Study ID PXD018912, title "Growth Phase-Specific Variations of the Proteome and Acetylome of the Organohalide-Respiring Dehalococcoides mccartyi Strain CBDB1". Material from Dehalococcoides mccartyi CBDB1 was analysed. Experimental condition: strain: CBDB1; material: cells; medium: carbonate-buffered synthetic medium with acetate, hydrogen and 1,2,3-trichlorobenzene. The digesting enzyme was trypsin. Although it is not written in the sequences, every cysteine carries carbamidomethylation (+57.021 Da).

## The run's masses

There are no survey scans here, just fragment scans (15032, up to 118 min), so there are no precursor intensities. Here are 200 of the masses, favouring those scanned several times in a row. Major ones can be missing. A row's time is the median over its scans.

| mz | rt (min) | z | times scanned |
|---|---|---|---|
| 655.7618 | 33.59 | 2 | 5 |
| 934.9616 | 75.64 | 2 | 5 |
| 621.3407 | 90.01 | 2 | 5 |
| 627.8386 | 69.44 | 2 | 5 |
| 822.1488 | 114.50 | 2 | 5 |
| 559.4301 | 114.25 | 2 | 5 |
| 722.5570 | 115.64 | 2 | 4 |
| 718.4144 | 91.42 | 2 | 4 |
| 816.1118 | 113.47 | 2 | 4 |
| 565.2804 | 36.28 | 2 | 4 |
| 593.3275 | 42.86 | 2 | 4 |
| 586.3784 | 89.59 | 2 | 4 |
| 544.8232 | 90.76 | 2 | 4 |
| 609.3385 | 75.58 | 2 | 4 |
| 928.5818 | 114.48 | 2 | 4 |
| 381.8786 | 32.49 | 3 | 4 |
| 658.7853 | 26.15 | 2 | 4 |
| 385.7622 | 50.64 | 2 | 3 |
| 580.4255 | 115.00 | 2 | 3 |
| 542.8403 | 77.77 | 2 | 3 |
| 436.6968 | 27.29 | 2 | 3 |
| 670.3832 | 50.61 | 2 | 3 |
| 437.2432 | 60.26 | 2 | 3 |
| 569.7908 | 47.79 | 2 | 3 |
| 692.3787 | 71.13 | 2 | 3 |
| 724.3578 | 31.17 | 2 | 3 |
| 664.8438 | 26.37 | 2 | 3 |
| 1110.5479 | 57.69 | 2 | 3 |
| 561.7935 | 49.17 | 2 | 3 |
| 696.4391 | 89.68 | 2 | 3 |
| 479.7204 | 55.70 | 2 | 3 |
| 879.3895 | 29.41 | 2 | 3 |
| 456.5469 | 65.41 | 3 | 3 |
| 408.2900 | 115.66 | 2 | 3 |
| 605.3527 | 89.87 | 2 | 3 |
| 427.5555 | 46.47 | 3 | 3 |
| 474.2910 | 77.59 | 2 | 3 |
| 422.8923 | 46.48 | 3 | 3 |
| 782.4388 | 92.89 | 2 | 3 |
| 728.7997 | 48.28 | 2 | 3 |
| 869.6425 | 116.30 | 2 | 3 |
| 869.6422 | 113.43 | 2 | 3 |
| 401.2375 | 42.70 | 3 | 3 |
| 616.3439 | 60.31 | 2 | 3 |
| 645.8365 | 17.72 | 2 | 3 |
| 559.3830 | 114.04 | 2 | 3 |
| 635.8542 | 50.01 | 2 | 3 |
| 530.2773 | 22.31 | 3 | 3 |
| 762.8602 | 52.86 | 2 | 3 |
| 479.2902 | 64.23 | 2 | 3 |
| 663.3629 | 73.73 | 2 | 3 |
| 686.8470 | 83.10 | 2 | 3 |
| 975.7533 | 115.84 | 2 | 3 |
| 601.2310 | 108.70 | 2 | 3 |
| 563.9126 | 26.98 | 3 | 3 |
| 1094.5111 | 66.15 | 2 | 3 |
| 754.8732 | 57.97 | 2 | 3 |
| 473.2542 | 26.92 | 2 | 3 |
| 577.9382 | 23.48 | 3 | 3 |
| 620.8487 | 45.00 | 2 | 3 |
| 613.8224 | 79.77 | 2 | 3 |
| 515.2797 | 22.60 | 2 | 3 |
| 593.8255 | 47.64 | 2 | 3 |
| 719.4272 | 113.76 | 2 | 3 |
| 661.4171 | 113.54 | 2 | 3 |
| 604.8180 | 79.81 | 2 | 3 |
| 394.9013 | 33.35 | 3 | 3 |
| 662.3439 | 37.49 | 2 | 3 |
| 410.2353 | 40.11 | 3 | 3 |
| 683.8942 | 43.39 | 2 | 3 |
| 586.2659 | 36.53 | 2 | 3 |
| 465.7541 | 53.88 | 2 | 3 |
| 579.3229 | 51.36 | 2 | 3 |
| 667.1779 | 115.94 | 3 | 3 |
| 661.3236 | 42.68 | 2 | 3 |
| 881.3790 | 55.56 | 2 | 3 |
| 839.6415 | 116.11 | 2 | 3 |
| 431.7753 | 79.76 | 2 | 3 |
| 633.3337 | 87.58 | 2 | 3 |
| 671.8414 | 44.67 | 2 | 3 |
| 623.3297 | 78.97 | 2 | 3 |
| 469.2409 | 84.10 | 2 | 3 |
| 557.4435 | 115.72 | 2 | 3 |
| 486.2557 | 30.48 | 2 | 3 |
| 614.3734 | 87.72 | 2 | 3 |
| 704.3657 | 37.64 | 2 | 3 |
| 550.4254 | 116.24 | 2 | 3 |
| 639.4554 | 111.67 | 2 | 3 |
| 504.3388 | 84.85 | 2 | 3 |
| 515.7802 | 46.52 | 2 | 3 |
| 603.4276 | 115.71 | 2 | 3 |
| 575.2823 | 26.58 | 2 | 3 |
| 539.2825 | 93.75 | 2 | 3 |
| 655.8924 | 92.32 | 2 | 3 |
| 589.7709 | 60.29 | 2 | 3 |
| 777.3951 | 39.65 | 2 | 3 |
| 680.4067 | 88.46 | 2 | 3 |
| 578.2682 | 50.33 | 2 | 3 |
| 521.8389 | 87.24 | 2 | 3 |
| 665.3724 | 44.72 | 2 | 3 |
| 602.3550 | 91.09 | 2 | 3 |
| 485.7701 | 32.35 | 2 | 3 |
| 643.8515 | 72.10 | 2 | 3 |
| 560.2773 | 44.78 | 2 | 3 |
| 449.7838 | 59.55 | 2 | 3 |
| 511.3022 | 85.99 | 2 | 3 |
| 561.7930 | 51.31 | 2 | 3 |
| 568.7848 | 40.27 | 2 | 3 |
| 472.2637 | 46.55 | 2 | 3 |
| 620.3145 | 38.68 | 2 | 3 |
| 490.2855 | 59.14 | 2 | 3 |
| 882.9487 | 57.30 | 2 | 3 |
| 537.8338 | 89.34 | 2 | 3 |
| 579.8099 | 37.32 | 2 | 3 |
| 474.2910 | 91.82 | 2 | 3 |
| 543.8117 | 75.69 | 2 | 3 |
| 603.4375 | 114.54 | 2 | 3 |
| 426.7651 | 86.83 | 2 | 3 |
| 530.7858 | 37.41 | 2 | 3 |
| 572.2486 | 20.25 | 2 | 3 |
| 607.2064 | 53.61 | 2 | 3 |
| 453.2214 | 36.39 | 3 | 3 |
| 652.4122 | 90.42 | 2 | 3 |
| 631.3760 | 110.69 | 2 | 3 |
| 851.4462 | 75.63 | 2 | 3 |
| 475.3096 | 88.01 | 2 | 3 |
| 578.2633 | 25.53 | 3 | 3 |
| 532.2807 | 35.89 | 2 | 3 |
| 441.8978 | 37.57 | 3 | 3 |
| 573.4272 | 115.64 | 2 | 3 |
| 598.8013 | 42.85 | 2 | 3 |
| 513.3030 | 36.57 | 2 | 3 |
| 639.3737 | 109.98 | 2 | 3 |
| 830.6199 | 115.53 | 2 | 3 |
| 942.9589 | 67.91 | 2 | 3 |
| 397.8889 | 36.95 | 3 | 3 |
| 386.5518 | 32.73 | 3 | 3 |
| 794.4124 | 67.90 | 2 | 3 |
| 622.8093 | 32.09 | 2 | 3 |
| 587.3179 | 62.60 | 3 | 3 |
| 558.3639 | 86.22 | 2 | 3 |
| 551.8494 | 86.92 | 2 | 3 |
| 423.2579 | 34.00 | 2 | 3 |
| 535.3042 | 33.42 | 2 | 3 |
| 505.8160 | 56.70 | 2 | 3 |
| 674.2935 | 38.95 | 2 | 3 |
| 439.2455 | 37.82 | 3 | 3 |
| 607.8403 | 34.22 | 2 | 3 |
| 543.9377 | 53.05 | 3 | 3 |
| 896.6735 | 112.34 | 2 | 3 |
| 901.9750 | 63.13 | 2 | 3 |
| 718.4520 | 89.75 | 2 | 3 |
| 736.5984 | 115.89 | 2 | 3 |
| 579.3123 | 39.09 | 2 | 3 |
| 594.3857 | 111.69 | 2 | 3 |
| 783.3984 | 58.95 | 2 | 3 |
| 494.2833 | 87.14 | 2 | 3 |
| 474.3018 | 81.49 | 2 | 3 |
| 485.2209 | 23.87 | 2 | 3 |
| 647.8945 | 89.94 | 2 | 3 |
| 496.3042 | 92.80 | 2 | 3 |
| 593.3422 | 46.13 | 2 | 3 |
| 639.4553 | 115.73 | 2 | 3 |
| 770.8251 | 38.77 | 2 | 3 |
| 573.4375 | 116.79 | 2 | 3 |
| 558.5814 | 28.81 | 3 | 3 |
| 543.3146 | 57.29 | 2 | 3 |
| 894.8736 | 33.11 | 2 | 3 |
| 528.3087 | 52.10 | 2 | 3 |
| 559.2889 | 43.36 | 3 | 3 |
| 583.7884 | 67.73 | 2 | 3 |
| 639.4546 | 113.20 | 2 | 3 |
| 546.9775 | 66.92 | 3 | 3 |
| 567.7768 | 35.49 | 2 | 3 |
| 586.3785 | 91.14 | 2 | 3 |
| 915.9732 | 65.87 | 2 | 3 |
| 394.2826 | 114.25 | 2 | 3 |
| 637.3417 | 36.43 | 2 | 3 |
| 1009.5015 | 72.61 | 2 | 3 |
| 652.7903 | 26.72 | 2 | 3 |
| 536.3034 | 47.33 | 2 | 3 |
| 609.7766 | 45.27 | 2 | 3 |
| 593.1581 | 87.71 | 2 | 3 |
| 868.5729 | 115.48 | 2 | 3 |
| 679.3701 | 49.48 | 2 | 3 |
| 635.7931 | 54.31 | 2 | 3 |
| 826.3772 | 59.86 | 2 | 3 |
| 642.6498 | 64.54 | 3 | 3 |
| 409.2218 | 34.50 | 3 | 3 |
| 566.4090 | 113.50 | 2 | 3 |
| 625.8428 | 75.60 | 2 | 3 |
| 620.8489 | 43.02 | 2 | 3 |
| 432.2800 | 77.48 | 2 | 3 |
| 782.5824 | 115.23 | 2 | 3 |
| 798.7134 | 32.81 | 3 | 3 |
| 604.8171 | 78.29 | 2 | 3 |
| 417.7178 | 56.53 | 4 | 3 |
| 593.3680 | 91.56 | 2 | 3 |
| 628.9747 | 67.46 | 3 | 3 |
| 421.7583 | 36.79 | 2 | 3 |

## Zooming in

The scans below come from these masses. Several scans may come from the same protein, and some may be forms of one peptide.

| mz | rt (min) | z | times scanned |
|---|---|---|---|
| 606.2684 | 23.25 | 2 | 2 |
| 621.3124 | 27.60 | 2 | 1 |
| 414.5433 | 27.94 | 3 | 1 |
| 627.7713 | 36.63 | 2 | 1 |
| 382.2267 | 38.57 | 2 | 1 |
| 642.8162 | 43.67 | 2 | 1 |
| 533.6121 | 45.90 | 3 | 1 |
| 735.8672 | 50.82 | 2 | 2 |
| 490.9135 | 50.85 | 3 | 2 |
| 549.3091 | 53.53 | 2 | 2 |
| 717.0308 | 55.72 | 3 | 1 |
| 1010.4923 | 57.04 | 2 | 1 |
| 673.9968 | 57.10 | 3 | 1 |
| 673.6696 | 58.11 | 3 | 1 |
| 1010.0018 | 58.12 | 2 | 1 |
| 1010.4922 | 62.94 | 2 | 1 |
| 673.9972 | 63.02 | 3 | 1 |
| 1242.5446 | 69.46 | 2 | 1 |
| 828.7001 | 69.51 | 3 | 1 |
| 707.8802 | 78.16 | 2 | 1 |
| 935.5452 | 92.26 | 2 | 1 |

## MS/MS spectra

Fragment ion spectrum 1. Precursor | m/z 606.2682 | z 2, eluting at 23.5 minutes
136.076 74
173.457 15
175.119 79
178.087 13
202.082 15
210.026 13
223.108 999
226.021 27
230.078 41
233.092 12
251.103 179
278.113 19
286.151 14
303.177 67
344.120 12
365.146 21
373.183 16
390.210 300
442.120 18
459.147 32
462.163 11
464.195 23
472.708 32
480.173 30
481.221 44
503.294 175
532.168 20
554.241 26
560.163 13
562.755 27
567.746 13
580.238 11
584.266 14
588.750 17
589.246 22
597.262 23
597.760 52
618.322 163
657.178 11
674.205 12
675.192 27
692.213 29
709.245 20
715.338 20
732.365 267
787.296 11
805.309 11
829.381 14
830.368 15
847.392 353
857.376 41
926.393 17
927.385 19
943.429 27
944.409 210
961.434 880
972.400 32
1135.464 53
Matched peaks:
223.108: a2
961.434: y8
847.392: y7
390.210: y3
732.365: y6
944.409: y8-NH3
251.103: b2
503.294: y4
618.322: y5
175.119: y1
136.076: imm Y
303.177: y2
597.760: parent-NH3++
481.221: y8++
230.078: internal ND
459.147: internal NDND
472.708: y8-NH3++
480.173: b4
692.213: b6-NH3
943.429: y8-H2O
562.755: y9++
554.241: y9-NH3++
597.262: parent-H2O++
365.146: b3
715.338: y6-NH3
709.245: b6
278.113: internal YN
373.183: y3-NH3
202.082: internal ND-CO
830.368: y7-NH3
286.151: y2-NH3
829.381: y7-H2O
344.120: internal NDN
233.092: b2-H2O
462.163: b4-H2O
Suggested sequence: SYNDNDLSQR [very strong, 99%]
Protein: glutamine synthetase (glnA, A0A916NW37)

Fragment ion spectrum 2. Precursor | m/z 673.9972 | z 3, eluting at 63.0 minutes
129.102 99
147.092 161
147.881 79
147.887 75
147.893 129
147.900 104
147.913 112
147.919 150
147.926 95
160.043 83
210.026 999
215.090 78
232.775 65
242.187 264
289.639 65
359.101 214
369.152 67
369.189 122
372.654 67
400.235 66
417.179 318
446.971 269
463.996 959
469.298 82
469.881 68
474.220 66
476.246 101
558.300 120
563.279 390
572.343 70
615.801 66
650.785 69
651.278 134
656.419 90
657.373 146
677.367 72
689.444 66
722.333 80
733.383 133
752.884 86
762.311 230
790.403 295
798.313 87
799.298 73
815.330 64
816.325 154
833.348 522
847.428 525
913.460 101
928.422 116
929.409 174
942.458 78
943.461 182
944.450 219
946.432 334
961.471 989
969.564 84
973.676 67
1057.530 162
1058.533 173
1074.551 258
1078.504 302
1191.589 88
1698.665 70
Matched peaks:
961.471: y10
847.428: y9
833.348: b8
563.279: y5
946.432: b9
790.403: y8
1074.551: y11
762.311: b7
944.450: y10-NH3
943.461: y10-H2O
929.409: b9-NH3
1058.533: y11-NH3 iso1
1057.530: y11-NH3
816.325: b8-NH3
733.383: y7
928.422: b9-H2O
476.246: y4
815.330: b8-H2O
Suggested sequence: LM[+15.9949]NN[+0.9840]GTNALINGGGLSETAR [moderate, 70%]; else LM[+15.9949]N[+0.9840]NGTNALINGGGLSETAR [very weak, 15%]
The site of the modification is ambiguous.
Protein: glutamine synthetase (glnA, A0A916NW37)

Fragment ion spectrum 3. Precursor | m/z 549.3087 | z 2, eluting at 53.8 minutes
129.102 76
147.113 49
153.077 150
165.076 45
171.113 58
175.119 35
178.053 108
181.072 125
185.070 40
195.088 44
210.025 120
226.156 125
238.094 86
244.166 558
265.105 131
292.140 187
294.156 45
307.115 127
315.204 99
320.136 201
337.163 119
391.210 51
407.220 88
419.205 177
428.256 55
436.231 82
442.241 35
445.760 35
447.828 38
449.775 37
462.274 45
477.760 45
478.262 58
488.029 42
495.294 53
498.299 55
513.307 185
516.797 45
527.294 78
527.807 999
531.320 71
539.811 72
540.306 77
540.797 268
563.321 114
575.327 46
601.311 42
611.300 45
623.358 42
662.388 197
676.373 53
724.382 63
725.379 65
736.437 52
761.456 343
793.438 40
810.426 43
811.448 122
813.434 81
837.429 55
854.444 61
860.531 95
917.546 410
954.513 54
Matched peaks:
244.166: y2
917.546: y9
761.456: y7
540.797: parent-NH3++
662.388: y6
153.077: a1
181.072: b1
226.156: y2-H2O
337.163: b3
563.321: y5
315.204: y3
860.531: y8
238.094: b2
436.231: b4
540.306: parent-H2O++
129.102: y1-H2O
147.113: y1
462.274: y4
Suggested sequence: [+43.0058]-HGVVVTFAPK [strong, 90%]
Protein: glutamine synthetase (glnA, A0A916NW37)

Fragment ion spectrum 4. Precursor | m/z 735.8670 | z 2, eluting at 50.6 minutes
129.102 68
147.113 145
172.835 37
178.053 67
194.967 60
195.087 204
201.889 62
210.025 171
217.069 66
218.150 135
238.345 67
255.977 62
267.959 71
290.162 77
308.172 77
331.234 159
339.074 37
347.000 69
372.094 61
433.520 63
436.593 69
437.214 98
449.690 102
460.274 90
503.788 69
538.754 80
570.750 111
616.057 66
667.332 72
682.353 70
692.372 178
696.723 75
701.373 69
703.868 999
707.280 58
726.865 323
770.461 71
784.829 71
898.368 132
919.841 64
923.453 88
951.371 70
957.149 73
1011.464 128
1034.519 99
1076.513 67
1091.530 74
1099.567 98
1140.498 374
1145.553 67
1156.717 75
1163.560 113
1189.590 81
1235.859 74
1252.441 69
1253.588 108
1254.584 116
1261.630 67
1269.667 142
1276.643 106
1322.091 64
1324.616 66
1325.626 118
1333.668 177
Matched peaks:
703.868: parent-CH4SO++
1140.498: b10
726.865: parent-H2O++
195.087: b2
1333.668: y12
331.234: y3
147.113: y1
1269.667: y12-CH4SO
218.150: y2
898.368: b8
1011.464: b9
1254.584: b11 iso1
1163.560: y10
570.750: b10++
1253.588: b11
1276.643: y11
449.690: b8++
1034.519: y9
437.214: b4
1099.567: y10-CH4SO
460.274: y4
1189.590: b11-CH4SO
290.162: b3-H2O
308.172: b3
667.332: y12++
129.102: y1-H2O
1145.553: y10-H2O
1324.616: b12
Suggested sequence: HGLEM[+15.9949]ENALELAK [very strong, 99%]
Protein: glutamine synthetase (glnA, A0A916NW37)

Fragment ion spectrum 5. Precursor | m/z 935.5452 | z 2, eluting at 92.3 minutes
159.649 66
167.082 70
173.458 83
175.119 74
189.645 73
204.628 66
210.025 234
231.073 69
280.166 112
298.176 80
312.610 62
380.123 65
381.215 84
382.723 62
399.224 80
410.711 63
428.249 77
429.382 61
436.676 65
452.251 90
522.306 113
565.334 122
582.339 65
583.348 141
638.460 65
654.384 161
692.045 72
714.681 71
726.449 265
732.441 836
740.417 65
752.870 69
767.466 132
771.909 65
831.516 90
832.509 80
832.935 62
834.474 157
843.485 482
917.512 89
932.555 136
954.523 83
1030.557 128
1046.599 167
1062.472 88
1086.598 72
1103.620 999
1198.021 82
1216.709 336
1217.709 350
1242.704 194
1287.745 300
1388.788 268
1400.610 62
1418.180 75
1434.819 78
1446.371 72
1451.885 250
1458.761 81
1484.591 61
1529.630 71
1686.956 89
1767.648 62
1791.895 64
Matched peaks:
1103.620: y10
732.441: y6
843.485: y16++
1217.709: y11 iso1
1216.709: y11
1287.745: y12
1388.788: y13
1046.599: y9
654.384: b7
834.474: y16-H2O++
583.348: b6
932.555: y8
767.466: b8
565.334: b6-H2O
522.306: y4
280.166: internal PSL-H2O
831.516: y7
399.224: internal PSLT
298.176: internal PSL
175.119: y1
1086.598: y10-NH3
Suggested sequence: LAPSLTALGNTVPLSFLR [very strong, 99%]
Protein: glutamine synthetase (glnA, A0A916NW37)

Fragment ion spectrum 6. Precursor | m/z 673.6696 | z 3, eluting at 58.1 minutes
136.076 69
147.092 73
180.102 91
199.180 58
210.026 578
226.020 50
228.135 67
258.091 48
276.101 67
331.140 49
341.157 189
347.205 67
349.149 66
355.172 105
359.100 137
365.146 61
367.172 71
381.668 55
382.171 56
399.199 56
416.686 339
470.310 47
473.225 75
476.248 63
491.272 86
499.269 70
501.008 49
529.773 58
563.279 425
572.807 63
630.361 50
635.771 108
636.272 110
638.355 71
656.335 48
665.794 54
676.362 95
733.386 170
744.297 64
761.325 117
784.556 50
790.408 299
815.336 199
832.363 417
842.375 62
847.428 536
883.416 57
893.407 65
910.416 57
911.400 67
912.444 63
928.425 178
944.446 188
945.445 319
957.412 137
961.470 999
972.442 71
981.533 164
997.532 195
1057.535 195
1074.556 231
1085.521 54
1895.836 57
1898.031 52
Matched peaks:
961.470: y10
847.428: y9
563.279: y5
832.363: b8
945.445: b9
790.408: y8
1074.556: y11
815.336: b8-NH3
1057.535: y11-NH3
944.446: y10-NH3
928.425: b9-NH3
733.386: y7
761.325: b7
676.362: y6
347.205: y3
228.135: internal IN
744.297: b7-NH3
476.248: y4
Suggested sequence: LM[+15.9949]NNGTNALINGGGLSETAR [very strong, 99%]
Protein: glutamine synthetase (glnA, A0A916NW37)

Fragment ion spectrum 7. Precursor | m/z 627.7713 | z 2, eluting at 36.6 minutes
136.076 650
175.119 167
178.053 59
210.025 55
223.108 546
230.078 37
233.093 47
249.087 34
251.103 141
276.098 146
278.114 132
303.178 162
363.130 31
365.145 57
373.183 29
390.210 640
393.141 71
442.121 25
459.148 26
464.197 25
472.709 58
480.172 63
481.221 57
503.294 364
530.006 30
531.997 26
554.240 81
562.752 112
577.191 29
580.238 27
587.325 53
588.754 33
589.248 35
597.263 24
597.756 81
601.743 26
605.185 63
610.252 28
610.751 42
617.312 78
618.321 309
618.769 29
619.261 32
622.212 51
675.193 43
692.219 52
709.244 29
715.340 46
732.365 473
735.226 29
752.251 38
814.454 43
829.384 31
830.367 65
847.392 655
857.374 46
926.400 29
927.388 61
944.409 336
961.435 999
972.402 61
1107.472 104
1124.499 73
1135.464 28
Compared with scan 1, the neutral mass is about 43.01 Da heavier. Shared peaks include scan 1's y3, y4, y5, y6, y7, y8, y8++ and y9++. Shifted by that mass: scan 1's b6 to 752.251.
Matched peaks:
961.435: y8
847.392: y7
136.076: imm Y
390.210: y3
732.365: y6
503.294: y4
944.409: y8-NH3
618.321: y5
175.119: y1
303.178: y2
276.098: b2-H2O
278.114: internal YN
562.752: y9++
1107.472: y9-NH3
554.240: y9-NH3++
1124.499: y9
393.141: internal YND
830.367: y7-NH3
472.709: y8-NH3++
481.221: y8++
715.340: y6-NH3
752.251: b6
230.078: internal ND
619.261: parent-NH3++
829.384: y7-H2O
618.769: parent-H2O++
373.183: y3-NH3
735.226: b6-NH3
459.148: internal NDND
Suggested sequence: [+43.0058]-SYNDNDLSQR [strong, 90%]
Protein: glutamine synthetase (glnA, A0A916NW37)

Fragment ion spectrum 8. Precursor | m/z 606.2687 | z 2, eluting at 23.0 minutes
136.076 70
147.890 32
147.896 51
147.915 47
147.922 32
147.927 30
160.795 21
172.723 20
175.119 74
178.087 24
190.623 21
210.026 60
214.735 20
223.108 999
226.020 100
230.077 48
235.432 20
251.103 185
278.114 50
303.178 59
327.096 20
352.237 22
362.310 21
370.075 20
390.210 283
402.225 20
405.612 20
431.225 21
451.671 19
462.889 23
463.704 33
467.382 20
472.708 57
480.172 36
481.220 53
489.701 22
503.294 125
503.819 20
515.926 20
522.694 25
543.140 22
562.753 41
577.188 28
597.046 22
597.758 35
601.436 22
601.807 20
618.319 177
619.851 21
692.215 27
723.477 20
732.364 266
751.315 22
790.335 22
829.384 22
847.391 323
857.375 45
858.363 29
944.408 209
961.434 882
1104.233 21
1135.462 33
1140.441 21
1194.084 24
Same precursor as scan 1. Recurring here: scan 1's y3, y4, y5, y6, y7, y8, y8++ and y9++.
Matched peaks:
223.108: a2
961.434: y8
847.391: y7
390.210: y3
732.364: y6
944.408: y8-NH3
251.103: b2
618.319: y5
503.294: y4
175.119: y1
136.076: imm Y
303.178: y2
472.708: y8-NH3++
481.220: y8++
278.114: internal YN
230.077: internal ND
562.753: y9++
480.172: b4
597.758: parent-NH3++
577.188: b5-NH3
692.215: b6-NH3
829.384: y7-H2O
Suggested sequence: SYNDNDLSQR [very strong, 99%]
Protein: glutamine synthetase (glnA, A0A916NW37)

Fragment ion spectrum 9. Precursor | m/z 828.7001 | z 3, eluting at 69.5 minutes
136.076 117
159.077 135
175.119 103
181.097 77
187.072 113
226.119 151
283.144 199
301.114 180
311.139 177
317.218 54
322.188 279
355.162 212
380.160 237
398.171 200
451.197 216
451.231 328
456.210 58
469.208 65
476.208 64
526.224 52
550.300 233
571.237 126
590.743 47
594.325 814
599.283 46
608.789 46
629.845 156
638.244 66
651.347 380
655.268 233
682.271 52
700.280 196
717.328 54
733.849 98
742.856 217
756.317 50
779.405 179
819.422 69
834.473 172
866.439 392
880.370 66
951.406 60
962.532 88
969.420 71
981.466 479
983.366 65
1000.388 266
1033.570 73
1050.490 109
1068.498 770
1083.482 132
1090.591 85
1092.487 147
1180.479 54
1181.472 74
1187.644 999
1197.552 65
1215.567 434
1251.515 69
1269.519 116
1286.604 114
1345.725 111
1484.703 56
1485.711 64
Matched peaks:
1068.498: y9
981.466: y8
1215.567: y10
866.439: y7
651.347: y5
451.231: y3
322.188: y2
1000.388: b9
380.160: b4-H2O
550.300: y4
655.268: b6
742.856: y13++
355.162: internal PQE
398.171: b4
700.280: internal PQETDE
301.114: b3
779.405: y6
226.119: y3++
1092.487: y19++
159.077: a2
1083.482: y19-H2O++
571.237: internal PQETD
1269.519: b12
1286.604: y11
187.072: b2
1050.490: y9-H2O
175.119: y1
733.849: y13-H2O++
1181.472: b11-NH3
1251.515: b12-H2O
638.244: b6-NH3
1197.552: y10-H2O
983.366: b9-NH3
1485.711: y13 iso1
456.210: internal PQET
1484.703: y13
1180.479: b11-H2O
526.224: b5
756.317: b7
599.283: y10-H2O++
Suggested sequence: DANPQETDEPTAFSDSQTVEFR [very strong, 99%]
Protein: glutamine synthetase (glnA, A0A916NW37)
Probably mixed in: YFSAPGAQGPYSLAVK [z=2] - b2 311.139, y3 317.218, b4 469.208, y8 834.473, y9 962.532, y10 1033.570, y11 1090.591, y12 1187.644

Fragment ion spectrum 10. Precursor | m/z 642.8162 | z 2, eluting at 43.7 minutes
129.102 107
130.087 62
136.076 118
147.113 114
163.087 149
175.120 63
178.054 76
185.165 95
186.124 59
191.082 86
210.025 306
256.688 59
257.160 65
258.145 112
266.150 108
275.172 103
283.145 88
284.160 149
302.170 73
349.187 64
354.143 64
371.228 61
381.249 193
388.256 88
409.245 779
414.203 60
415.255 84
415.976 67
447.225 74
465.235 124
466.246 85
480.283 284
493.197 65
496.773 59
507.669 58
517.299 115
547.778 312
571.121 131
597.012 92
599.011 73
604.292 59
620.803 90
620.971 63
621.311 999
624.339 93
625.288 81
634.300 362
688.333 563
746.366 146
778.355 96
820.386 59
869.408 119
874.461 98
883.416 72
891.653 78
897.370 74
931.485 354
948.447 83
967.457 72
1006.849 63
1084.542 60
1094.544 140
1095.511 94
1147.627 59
Matched peaks:
634.300: parent-NH3++
931.485: y8
547.778: y9++
163.087: a1
746.366: y6
1094.544: y9
136.076: imm Y
517.299: y4
147.113: y1
258.145: y2-NH3
129.102: y1-H2O
275.172: y2
874.461: y7
388.256: y3
191.082: b1
466.246: y8++
897.370: b7
257.160: y2-H2O
349.187: internal YGK
354.143: b2
130.087: y1-NH3
371.228: y3-NH3
Suggested sequence: [+43.0058]-FYGKNDEIQK [strong, 85%]
Protein: glutamine synthetase (glnA, A0A916NW37)

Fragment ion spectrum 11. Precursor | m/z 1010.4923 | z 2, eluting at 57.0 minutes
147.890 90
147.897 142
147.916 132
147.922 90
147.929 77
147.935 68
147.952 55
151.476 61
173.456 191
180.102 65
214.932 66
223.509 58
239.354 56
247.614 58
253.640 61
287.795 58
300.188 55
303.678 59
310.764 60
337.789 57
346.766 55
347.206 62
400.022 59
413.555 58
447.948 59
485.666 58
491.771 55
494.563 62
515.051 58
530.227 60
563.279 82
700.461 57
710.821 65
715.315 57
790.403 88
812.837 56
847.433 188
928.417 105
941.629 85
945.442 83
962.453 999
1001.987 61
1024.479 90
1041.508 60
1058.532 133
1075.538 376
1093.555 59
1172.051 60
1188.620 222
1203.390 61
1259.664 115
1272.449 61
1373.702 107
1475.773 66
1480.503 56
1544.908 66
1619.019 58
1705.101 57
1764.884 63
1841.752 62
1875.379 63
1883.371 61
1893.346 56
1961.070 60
Compared with scan 6, the neutral mass is about 0.98 Da heavier. Recurring here: scan 6's b9, y3, y5, y8 and y9. Shifted by that mass: scan 6's y10 to 962.453, y11 to 1075.538.
Matched peaks:
962.453: y10
1075.538: y11
1188.620: y12
847.433: y9
1058.532: b10
1259.664: y13
1373.702: y14
928.417: b9-NH3
790.403: y8
945.442: b9
563.279: y5
347.206: y3
1001.987: parent-NH3++
1041.508: b10-NH3
Suggested sequence: LM[+15.9949]NNGTNALIN[+0.9840]GGGLSETAR [strong, 90%]
Protein: glutamine synthetase (glnA, A0A916NW37)

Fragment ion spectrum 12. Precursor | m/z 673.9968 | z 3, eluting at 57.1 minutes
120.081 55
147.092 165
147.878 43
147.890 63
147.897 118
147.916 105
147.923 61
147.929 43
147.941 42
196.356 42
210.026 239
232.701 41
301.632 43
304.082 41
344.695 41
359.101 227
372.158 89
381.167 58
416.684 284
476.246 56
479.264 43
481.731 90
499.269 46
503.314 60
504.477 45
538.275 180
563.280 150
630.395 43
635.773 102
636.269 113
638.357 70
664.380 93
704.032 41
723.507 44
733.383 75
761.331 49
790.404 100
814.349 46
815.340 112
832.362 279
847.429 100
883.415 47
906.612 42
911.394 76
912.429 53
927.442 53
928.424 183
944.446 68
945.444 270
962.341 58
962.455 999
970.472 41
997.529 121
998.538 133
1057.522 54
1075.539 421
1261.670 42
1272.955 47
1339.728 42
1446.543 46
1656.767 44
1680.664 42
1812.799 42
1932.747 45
Same neutral mass as scan 11, at another charge and at about the same time. Shared peaks include that scan's b9, y5, y8, y9, y10 and y11.
Matched peaks:
962.455: y10
1075.539: y11
832.362: b8
945.444: b9
928.424: b9-NH3
538.275: y11++
563.280: y5
815.340: b8-NH3
847.429: y9
790.404: y8
481.731: y10++
733.383: y7
944.446: y10-H2O
476.246: y4
1057.522: y11-H2O
927.442: b9-H2O
761.331: b7
814.349: b8-H2O
1656.767: b17-NH3
Suggested sequence: LM[+15.9949]NNGTNALIN[+0.9840]GGGLSETAR [strong, 90%]
Protein: glutamine synthetase (glnA, A0A916NW37)

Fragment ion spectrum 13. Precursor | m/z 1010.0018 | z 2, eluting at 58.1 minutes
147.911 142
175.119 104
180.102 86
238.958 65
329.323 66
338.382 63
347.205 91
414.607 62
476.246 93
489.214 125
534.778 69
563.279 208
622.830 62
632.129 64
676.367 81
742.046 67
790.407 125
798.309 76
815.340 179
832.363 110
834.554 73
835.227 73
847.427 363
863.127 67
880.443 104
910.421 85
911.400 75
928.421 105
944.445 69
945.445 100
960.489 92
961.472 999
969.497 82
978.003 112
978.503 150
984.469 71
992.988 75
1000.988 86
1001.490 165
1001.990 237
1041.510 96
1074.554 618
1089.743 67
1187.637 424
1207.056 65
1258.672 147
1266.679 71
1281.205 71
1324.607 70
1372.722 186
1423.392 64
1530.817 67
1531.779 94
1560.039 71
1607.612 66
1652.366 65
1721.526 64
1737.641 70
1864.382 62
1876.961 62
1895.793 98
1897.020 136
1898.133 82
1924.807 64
Same neutral mass as scan 6, in a different charge state and at about the same time. Recurring here: scan 6's y3, y4, y5, y6, y8, y9, y10 and y11.
Matched peaks:
961.472: y10
1074.554: y11
1187.637: y12
847.427: y9
1001.990: parent-NH3++ iso1
563.279: y5
1372.722: y14
815.340: b8-NH3
1001.490: parent-NH3++
978.503: parent-CH4SO++ iso1
1258.672: y13
790.407: y8
489.214: b4
978.003: parent-CH4SO++
832.363: b8
928.421: b9-NH3
175.119: y1
945.445: b9
1041.510: b10-NH3
476.246: y4
347.205: y3
1000.988: parent-H2O++
676.367: y6
944.445: y10-NH3
Suggested sequence: LM[+15.9949]NNGTNALINGGGLSETAR [very strong, 99%]
Protein: glutamine synthetase (glnA, A0A916NW37)

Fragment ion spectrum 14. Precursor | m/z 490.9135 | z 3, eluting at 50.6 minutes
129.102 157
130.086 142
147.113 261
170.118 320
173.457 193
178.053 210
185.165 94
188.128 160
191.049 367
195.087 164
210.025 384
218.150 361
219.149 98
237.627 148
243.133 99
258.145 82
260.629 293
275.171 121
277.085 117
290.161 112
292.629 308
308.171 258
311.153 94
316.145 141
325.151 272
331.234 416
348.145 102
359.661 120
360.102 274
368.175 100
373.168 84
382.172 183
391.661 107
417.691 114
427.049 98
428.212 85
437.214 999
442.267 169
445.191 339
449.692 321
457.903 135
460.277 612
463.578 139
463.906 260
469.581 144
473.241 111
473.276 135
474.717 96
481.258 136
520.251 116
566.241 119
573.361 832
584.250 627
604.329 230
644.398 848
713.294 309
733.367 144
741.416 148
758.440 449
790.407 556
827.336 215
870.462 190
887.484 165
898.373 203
The same neutral mass as scan 4, at another charge and at about the same time. The peaks in common include scan 4's b3, b4, b8, b8++, y1, y2, y3 and y4.
Matched peaks:
437.214: b4
644.398: y6
573.361: y5
584.250: b5
460.277: y4
758.440: y7
331.234: y3
218.150: y2
449.692: b8++
713.294: b6
292.629: b5++
147.113: y1
308.171: b3
827.336: b7
898.373: b8
870.462: y8-NH3
442.267: y4-H2O
887.484: y8
195.087: b2
129.102: y1-H2O
741.416: y7-NH3
469.581: parent-CH4SO+++
130.086: y1-NH3
566.241: b5-H2O
277.085: internal EM[+15.9949]
520.251: b5-CH4SO
290.161: b3-H2O
348.145: b6-H2O++
243.133: internal LE
428.212: internal ENAL
Suggested sequence: HGLEM[+15.9949]ENALELAK [very strong, 99%]
Protein: glutamine synthetase (glnA, A0A916NW37)

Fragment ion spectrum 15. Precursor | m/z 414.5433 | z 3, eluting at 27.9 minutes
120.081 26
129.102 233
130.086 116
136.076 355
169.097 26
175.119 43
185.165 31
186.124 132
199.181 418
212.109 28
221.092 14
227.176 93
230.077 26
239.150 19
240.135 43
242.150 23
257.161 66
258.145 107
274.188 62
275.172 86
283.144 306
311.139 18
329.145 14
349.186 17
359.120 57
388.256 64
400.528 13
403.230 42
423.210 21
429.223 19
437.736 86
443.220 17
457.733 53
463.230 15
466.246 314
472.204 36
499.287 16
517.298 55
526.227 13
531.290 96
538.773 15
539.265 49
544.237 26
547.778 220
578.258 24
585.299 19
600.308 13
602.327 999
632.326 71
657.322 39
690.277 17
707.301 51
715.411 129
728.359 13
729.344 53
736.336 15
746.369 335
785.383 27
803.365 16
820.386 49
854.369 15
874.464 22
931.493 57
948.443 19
Against scan 10, this peptide measures about 43.01 Da lighter. Recurring here: that scan's y2, y3, y4, y6, y7, y8, y8++ and y9++. Moved by the same mass: scan 10's b2 to 311.139, b7 to 854.369.
Matched peaks:
136.076: imm Y
746.369: y6
466.246: y8++
283.144: a2
129.102: y1-H2O
547.778: y9++
186.124: internal GK
130.086: y1-NH3
258.145: y2-NH3
437.736: y7++
275.172: y2
632.326: y5
257.161: y2-H2O
388.256: y3
359.120: internal NDE
931.493: y8
517.298: y4
729.344: y6-NH3
457.733: y8-NH3++
539.265: y9-NH3++
472.204: internal NDEI
120.081: imm F
230.077: internal ND
242.150: internal IQ
874.464: y7
429.223: y7-NH3++
311.139: b2
349.186: internal YGK
499.287: y4-H2O
538.773: y9-H2O++
854.369: b7
463.230: internal YGKN
221.092: internal YG
728.359: y6-H2O
Suggested sequence: FYGKNDEIQK [very strong, 99%]
Protein: glutamine synthetase (glnA, A0A916NW37)

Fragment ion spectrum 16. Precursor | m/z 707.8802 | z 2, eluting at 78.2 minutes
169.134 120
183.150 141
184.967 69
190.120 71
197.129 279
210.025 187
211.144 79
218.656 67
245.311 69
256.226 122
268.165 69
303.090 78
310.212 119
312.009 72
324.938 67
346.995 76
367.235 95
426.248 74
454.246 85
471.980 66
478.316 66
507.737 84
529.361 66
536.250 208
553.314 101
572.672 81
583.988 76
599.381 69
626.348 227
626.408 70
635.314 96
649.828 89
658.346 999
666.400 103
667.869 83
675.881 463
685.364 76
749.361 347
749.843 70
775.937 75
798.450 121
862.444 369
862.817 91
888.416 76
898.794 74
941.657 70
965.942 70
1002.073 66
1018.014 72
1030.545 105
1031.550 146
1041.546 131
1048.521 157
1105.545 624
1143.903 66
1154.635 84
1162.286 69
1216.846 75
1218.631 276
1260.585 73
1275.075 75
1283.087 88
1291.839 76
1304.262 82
Matched peaks:
658.346: y12++
1105.545: y10
675.881: parent-CH4SO++
862.444: y8
749.361: y7
197.129: b2
1218.631: y11
626.348: y12-CH4SO++
536.250: y5
1048.521: y9
183.150: internal PL-CO
1041.546: y10-CH4SO
798.450: y8-CH4SO
169.134: a2
310.212: b3
666.400: b6
553.314: b5
635.314: y6
367.235: b4
649.828: y12-NH3++
454.246: internal PLGW
1154.635: y11-CH4SO
211.144: internal PL
685.364: y7-CH4SO
268.165: internal PLG
Suggested sequence: VPLGWLNVGNM[+15.9949]AK [very strong, 99%]
Protein: glutamine synthetase (glnA, A0A916NW37)

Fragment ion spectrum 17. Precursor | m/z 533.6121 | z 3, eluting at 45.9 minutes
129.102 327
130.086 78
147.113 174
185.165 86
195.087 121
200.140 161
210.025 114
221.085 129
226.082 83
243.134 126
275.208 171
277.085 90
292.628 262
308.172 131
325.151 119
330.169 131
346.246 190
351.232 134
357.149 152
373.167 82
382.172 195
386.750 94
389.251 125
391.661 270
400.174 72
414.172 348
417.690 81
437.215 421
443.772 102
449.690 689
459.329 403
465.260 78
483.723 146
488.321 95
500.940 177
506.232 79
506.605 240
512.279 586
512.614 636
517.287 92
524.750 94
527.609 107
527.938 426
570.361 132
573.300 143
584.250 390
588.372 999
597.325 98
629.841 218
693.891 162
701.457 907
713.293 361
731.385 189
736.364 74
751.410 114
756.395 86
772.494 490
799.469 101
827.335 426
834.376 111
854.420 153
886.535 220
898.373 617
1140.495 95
Against scan 4, the neutral mass is about 128.10 Da heavier. Shared peaks include scan 4's b2, b3, b4, b8, b8++, b10 and y1. Shifted by that mass, divided by the ion's charge: that scan's y2 to 346.246 (y3 here), y3 to 459.329 (y4 here), y4 to 588.372 (y5 here), y12++ to 731.385 (y13++ here).
Matched peaks:
588.372: y5
701.457: y6
449.690: b8++
512.614: parent-CH4SO+++ iso1
898.373: b8
512.279: parent-CH4SO+++
772.494: y7
527.938: parent-NH3+++
827.335: b7
437.215: b4
459.329: y4
584.250: b5
713.293: b6
414.172: b7++
129.102: y1-H2O
292.628: b5++
886.535: y8
346.246: y3
731.385: y13++
147.113: y1
275.208: y2
200.140: internal AK
357.149: b6++
573.300: y10-NH3++
351.232: y6++
570.361: y5-H2O
308.172: b3
243.134: internal LE
195.087: b2
834.376: b8-CH4SO
527.609: parent-H2O+++
443.772: y8++
1140.495: b10
386.750: y7++
277.085: internal EM[+15.9949]
506.232: b9++
130.086: y1-NH3
Suggested sequence: HGLEM[+15.9949]ENALELAKK [very strong, 99%]
Protein: glutamine synthetase (glnA, A0A916NW37)

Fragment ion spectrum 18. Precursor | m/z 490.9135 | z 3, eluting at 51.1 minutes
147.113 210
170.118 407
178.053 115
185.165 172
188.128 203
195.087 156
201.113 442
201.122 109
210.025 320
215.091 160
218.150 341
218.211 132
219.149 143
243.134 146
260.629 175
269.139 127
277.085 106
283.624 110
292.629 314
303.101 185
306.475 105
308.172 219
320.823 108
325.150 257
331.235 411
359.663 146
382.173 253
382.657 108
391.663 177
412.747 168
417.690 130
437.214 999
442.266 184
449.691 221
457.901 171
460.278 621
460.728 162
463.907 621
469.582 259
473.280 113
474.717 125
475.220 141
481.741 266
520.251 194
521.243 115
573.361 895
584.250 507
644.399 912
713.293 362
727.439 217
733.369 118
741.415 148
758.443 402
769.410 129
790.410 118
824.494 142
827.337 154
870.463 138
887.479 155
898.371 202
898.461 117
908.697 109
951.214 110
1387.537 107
Same precursor as scan 14. Shared peaks include that scan's y1, y2, y3, y4, y5, y6, y7 and y8.
Matched peaks:
437.214: b4
644.399: y6
573.361: y5
460.278: y4
584.250: b5
331.235: y3
758.443: y7
713.293: b6
218.150: y2
292.629: b5++
469.582: parent-CH4SO+++
449.691: b8++
308.172: b3
147.113: y1
898.371: b8
520.251: b5-CH4SO
442.266: y4-H2O
195.087: b2
887.479: y8
827.337: b7
741.415: y7-NH3
243.134: internal LE
870.463: y8-NH3
283.624: b5-H2O++
201.122: y2-NH3
277.085: internal EM[+15.9949]
Suggested sequence: HGLEM[+15.9949]ENALELAK [very strong, 99%]
Protein: glutamine synthetase (glnA, A0A916NW37)

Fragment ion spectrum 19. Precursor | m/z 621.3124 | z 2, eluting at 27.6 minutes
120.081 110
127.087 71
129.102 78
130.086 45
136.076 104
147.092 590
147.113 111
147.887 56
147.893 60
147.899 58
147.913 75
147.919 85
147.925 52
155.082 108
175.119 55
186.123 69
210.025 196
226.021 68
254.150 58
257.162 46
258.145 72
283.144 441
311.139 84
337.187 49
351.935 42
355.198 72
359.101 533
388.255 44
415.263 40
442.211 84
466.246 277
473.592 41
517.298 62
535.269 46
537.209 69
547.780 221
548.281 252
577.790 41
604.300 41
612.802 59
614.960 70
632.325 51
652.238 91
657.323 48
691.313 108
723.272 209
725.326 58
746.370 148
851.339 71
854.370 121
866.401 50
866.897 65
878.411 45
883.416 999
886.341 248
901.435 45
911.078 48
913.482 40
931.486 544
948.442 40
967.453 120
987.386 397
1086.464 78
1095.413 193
Same neutral mass as scan 15, at another charge and at about the same time. The peaks in common include that scan's b7, y3, y4, y5, y6, y8, y8++ and y9++.
Matched peaks:
931.486: y8
283.144: a2
466.246: y8++
548.281: y9++ iso1
547.780: y9++
746.370: y6
854.370: b7
967.453: b8
147.113: y1
120.081: imm F
136.076: imm Y
311.139: b2
129.102: y1-H2O
258.145: y2-NH3
517.298: y4
612.802: parent-NH3++
725.326: b6
632.325: y5
257.162: y2-H2O
130.086: y1-NH3
388.255: y3
913.482: y8-H2O
Suggested sequence: FYGKNDEIQK [very strong, 99%]
Protein: glutamine synthetase (glnA, A0A916NW37)
Probably mixed in: GPVTYADCSDR [z=2] - b2 155.082, y1 175.119, b3 254.150, b4 355.198, y4 537.209, y5 652.238, y6 723.272, y7 886.341, y8 987.386

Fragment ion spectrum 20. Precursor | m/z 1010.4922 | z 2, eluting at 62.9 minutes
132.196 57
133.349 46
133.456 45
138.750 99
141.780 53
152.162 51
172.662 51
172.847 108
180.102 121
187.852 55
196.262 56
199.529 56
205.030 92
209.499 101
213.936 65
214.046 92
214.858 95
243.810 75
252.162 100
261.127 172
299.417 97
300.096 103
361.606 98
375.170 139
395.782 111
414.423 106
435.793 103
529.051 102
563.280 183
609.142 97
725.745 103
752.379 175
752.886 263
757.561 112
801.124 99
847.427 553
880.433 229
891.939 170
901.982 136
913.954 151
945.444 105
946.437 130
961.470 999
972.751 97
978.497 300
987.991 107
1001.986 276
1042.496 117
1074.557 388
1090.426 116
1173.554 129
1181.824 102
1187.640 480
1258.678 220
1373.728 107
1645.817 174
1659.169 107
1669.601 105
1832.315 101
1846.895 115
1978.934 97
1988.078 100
Against scan 13, the neutral mass is about 0.98 Da heavier. Shared peaks include that scan's y5, y9, y10, y11, y12 and y13. Moved by the same mass: scan 13's b9 to 946.437.
Matched peaks:
961.470: y10
847.427: y9
1187.640: y12
1074.557: y11
978.497: parent-CH4SO++
1001.986: parent-NH3++
880.433: y18++
1258.678: y13
563.280: y5
1645.817: y17
261.127: b2
375.170: b3
946.437: b9
1173.554: b11
1042.496: b10-NH3
945.444: y19-NH3++
Suggested sequence: LM[+15.9949]NN[+0.9840]GTNALINGGGLSETAR [moderate, 80%]; else LM[+15.9949]NNGTN[+0.9840]ALINGGGLSETAR [very weak, 10%]
The site of the modification is ambiguous.
Protein: glutamine synthetase (glnA, A0A916NW37)

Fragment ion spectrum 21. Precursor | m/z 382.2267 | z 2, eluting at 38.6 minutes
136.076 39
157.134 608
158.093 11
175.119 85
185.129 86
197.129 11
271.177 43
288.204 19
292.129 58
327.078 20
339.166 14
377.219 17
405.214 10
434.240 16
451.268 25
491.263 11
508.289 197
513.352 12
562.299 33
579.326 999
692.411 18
Matched peaks:
579.326: y5
157.134: a2
508.289: y4
185.129: b2
175.119: y1
292.129: internal AGY
271.177: y2-NH3
136.076: imm Y
562.299: y5-NH3
451.268: y3
288.204: y2
692.411: y6
434.240: y3-NH3
491.263: y4-NH3
158.093: y1-NH3
405.214: internal IAGY
Suggested sequence: AIAGYLR [very strong, 99%]
Protein: glutamine synthetase (glnA, A0A916NW37)

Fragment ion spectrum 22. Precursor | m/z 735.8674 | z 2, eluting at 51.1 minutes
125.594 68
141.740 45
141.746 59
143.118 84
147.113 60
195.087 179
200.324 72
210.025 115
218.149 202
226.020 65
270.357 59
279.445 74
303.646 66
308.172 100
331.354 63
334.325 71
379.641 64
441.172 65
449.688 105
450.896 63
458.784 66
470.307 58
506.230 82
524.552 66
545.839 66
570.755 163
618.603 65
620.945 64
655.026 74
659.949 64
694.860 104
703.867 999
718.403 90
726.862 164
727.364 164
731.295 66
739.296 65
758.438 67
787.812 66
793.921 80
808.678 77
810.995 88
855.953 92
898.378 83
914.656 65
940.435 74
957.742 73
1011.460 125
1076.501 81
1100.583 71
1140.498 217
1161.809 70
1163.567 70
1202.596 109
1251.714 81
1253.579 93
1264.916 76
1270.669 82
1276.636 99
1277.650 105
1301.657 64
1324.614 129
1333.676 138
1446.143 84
The same precursor as scan 4. Recurring here: that scan's b10++, b11, b12, y1, y2, y10, y11 and y12.
Matched peaks:
703.867: parent-CH4SO++
1140.498: b10
218.149: y2
195.087: b2
727.364: parent-NH3++
726.862: parent-H2O++
570.755: b10++
1333.676: y12
1324.614: b12
1011.460: b9
449.688: b8++
1277.650: y11 iso1
308.172: b3
1276.636: y11
1253.579: b11
898.378: b8
506.230: b9++
1076.501: b10-CH4SO
1163.567: y10
758.438: y7
441.172: b8-NH3++
147.113: y1
Suggested sequence: HGLEM[+15.9949]ENALELAK [very strong, 99%]
Protein: glutamine synthetase (glnA, A0A916NW37)

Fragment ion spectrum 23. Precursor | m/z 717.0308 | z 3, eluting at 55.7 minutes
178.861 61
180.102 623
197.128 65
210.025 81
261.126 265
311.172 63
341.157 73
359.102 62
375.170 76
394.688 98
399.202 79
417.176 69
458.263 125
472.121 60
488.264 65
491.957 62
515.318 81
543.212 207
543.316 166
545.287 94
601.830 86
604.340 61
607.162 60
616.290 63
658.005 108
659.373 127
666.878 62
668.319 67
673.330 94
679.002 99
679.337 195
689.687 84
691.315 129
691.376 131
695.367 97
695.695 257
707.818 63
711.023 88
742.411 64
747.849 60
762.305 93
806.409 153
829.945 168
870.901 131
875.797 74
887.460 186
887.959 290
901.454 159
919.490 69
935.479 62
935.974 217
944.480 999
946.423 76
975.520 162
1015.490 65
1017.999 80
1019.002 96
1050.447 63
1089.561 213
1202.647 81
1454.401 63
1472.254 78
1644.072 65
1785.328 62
Matched peaks:
944.480: y19++
887.959: y18++ iso1
261.126: b2
935.974: y19-NH3++
1089.561: y11
679.337: y20+++ iso1
887.460: y18++
829.945: y17++
975.520: y10
691.376: y6
679.002: y20+++
695.367: parent-CH4SO+++
545.287: y11++
762.305: b7
711.023: parent-NH3+++
601.830: y12++
1202.647: y12
1017.999: y20++
375.170: b3
946.423: b9
197.128: b2-CH4SO
488.264: y10++
311.172: b3-CH4SO
935.479: y19-H2O++
604.340: y5
Suggested sequence: LM[+15.9949]NN[+0.9840]GTNALINGGGLSETARK isolated at M+1 [strong, 90%]
Protein: glutamine synthetase (glnA, A0A916NW37)

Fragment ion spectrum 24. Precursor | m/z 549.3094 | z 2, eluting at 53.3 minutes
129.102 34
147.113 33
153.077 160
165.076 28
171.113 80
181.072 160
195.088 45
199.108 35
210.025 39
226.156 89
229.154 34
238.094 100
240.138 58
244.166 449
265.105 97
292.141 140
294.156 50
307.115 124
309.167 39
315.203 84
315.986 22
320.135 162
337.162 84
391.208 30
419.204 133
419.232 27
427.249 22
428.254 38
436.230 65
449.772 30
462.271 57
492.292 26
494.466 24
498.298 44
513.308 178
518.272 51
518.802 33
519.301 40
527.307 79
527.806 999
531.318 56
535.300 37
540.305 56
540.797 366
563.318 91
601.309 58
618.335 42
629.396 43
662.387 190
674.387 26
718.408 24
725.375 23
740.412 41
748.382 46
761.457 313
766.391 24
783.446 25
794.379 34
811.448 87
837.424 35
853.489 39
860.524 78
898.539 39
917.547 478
The same precursor as scan 3. The peaks in common include scan 3's y2, y3, y4, y5, y6, y7, y8 and y9.
Matched peaks:
917.547: y9
244.166: y2
540.797: parent-NH3++
761.457: y7
662.387: y6
181.072: b1
153.077: a1
238.094: b2
563.318: y5
226.156: y2-H2O
315.203: y3
337.162: b3
860.524: y8
436.230: b4
462.271: y4
540.305: parent-H2O++
618.335: b6-H2O
309.167: a3
535.300: b5
129.102: y1-H2O
147.113: y1
419.232: internal VTFA
Suggested sequence: [+43.0058]-HGVVVTFAPK [strong, 90%]
Protein: glutamine synthetase (glnA, A0A916NW37)

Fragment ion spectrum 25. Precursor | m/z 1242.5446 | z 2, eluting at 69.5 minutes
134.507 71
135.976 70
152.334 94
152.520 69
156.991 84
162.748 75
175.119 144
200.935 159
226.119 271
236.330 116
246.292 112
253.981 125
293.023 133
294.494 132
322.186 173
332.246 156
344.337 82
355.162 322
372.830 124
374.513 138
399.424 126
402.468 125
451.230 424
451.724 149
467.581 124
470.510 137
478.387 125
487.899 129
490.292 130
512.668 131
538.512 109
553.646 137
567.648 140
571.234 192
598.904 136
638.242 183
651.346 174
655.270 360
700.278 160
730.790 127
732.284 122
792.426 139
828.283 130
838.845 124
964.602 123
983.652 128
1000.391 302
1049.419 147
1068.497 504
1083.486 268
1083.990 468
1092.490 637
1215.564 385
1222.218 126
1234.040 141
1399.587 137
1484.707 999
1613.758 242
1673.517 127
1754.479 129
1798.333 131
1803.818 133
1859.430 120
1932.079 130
The same neutral mass as scan 9, in a different charge state and at about the same time. The peaks in common include that scan's y1, y2, y3, y5, y9, y10, y13 and y19++.
Matched peaks:
1484.707: y13
1092.490: y19++
1068.497: y9
1083.990: y19-H2O++ iso1
451.230: y3
1215.564: y10
655.270: b6
355.162: internal PQE
1000.391: b9
226.119: internal PQ
1083.486: y19-H2O++
1613.758: y14
571.234: internal PQETD
638.242: b6-NH3
651.346: y5
322.186: y2
700.278: internal PQETDE
175.119: y1
1234.040: parent-NH3++
Suggested sequence: DANPQETDEPTAFSDSQTVEFR [strong, 90%]
Protein: glutamine synthetase (glnA, A0A916NW37)

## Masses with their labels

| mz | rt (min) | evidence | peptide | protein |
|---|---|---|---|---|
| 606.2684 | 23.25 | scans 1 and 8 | SYNDNDLSQR | glnA |
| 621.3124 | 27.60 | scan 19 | FYGKNDEIQK | glnA |
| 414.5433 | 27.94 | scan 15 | FYGKNDEIQK | glnA |
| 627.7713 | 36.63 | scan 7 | [+43.0058]-SYNDNDLSQR | glnA |
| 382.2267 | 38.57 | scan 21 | AIAGYLR | glnA |
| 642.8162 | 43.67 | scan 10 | [+43.0058]-FYGKNDEIQK | glnA |
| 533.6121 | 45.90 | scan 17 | HGLEM[+15.9949]ENALELAKK | glnA |
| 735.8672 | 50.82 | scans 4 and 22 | HGLEM[+15.9949]ENALELAK | glnA |
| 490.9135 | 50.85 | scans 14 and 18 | HGLEM[+15.9949]ENALELAK | glnA |
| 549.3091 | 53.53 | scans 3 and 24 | [+43.0058]-HGVVVTFAPK | glnA |
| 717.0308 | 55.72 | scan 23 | LM[+15.9949]NN[+0.9840]GTNALINGGGLSETARK isolated at M+1 | glnA |
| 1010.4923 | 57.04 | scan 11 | LM[+15.9949]NNGTNALIN[+0.9840]GGGLSETAR | glnA |
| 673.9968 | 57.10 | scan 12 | LM[+15.9949]NNGTNALIN[+0.9840]GGGLSETAR | glnA |
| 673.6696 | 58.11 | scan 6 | LM[+15.9949]NNGTNALINGGGLSETAR | glnA |
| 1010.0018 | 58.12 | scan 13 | LM[+15.9949]NNGTNALINGGGLSETAR | glnA |
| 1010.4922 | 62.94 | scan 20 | LM[+15.9949]NN[+0.9840]GTNALINGGGLSETAR (site uncertain) | glnA |
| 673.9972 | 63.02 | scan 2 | LM[+15.9949]NN[+0.9840]GTNALINGGGLSETAR (site uncertain) | glnA |
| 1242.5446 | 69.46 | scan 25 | DANPQETDEPTAFSDSQTVEFR | glnA |
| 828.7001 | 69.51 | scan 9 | DANPQETDEPTAFSDSQTVEFR | glnA |
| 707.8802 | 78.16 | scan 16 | VPLGWLNVGNM[+15.9949]AK | glnA |
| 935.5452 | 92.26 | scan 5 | LAPSLTALGNTVPLSFLR | glnA |

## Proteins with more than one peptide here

- Scans 1, 2, 3, 4, 5, 6, 7, 8, 9, 10, 11, 12, 13, 14, 15, 16, 17, 18, 19, 20, 21, 22, 23, 24 and 25: 11 peptides of glutamine synthetase (glnA, A0A916NW37). These scans cover residues 251-260, 276-321, 345-379, 400-413 and 473-492 of its 501 residues.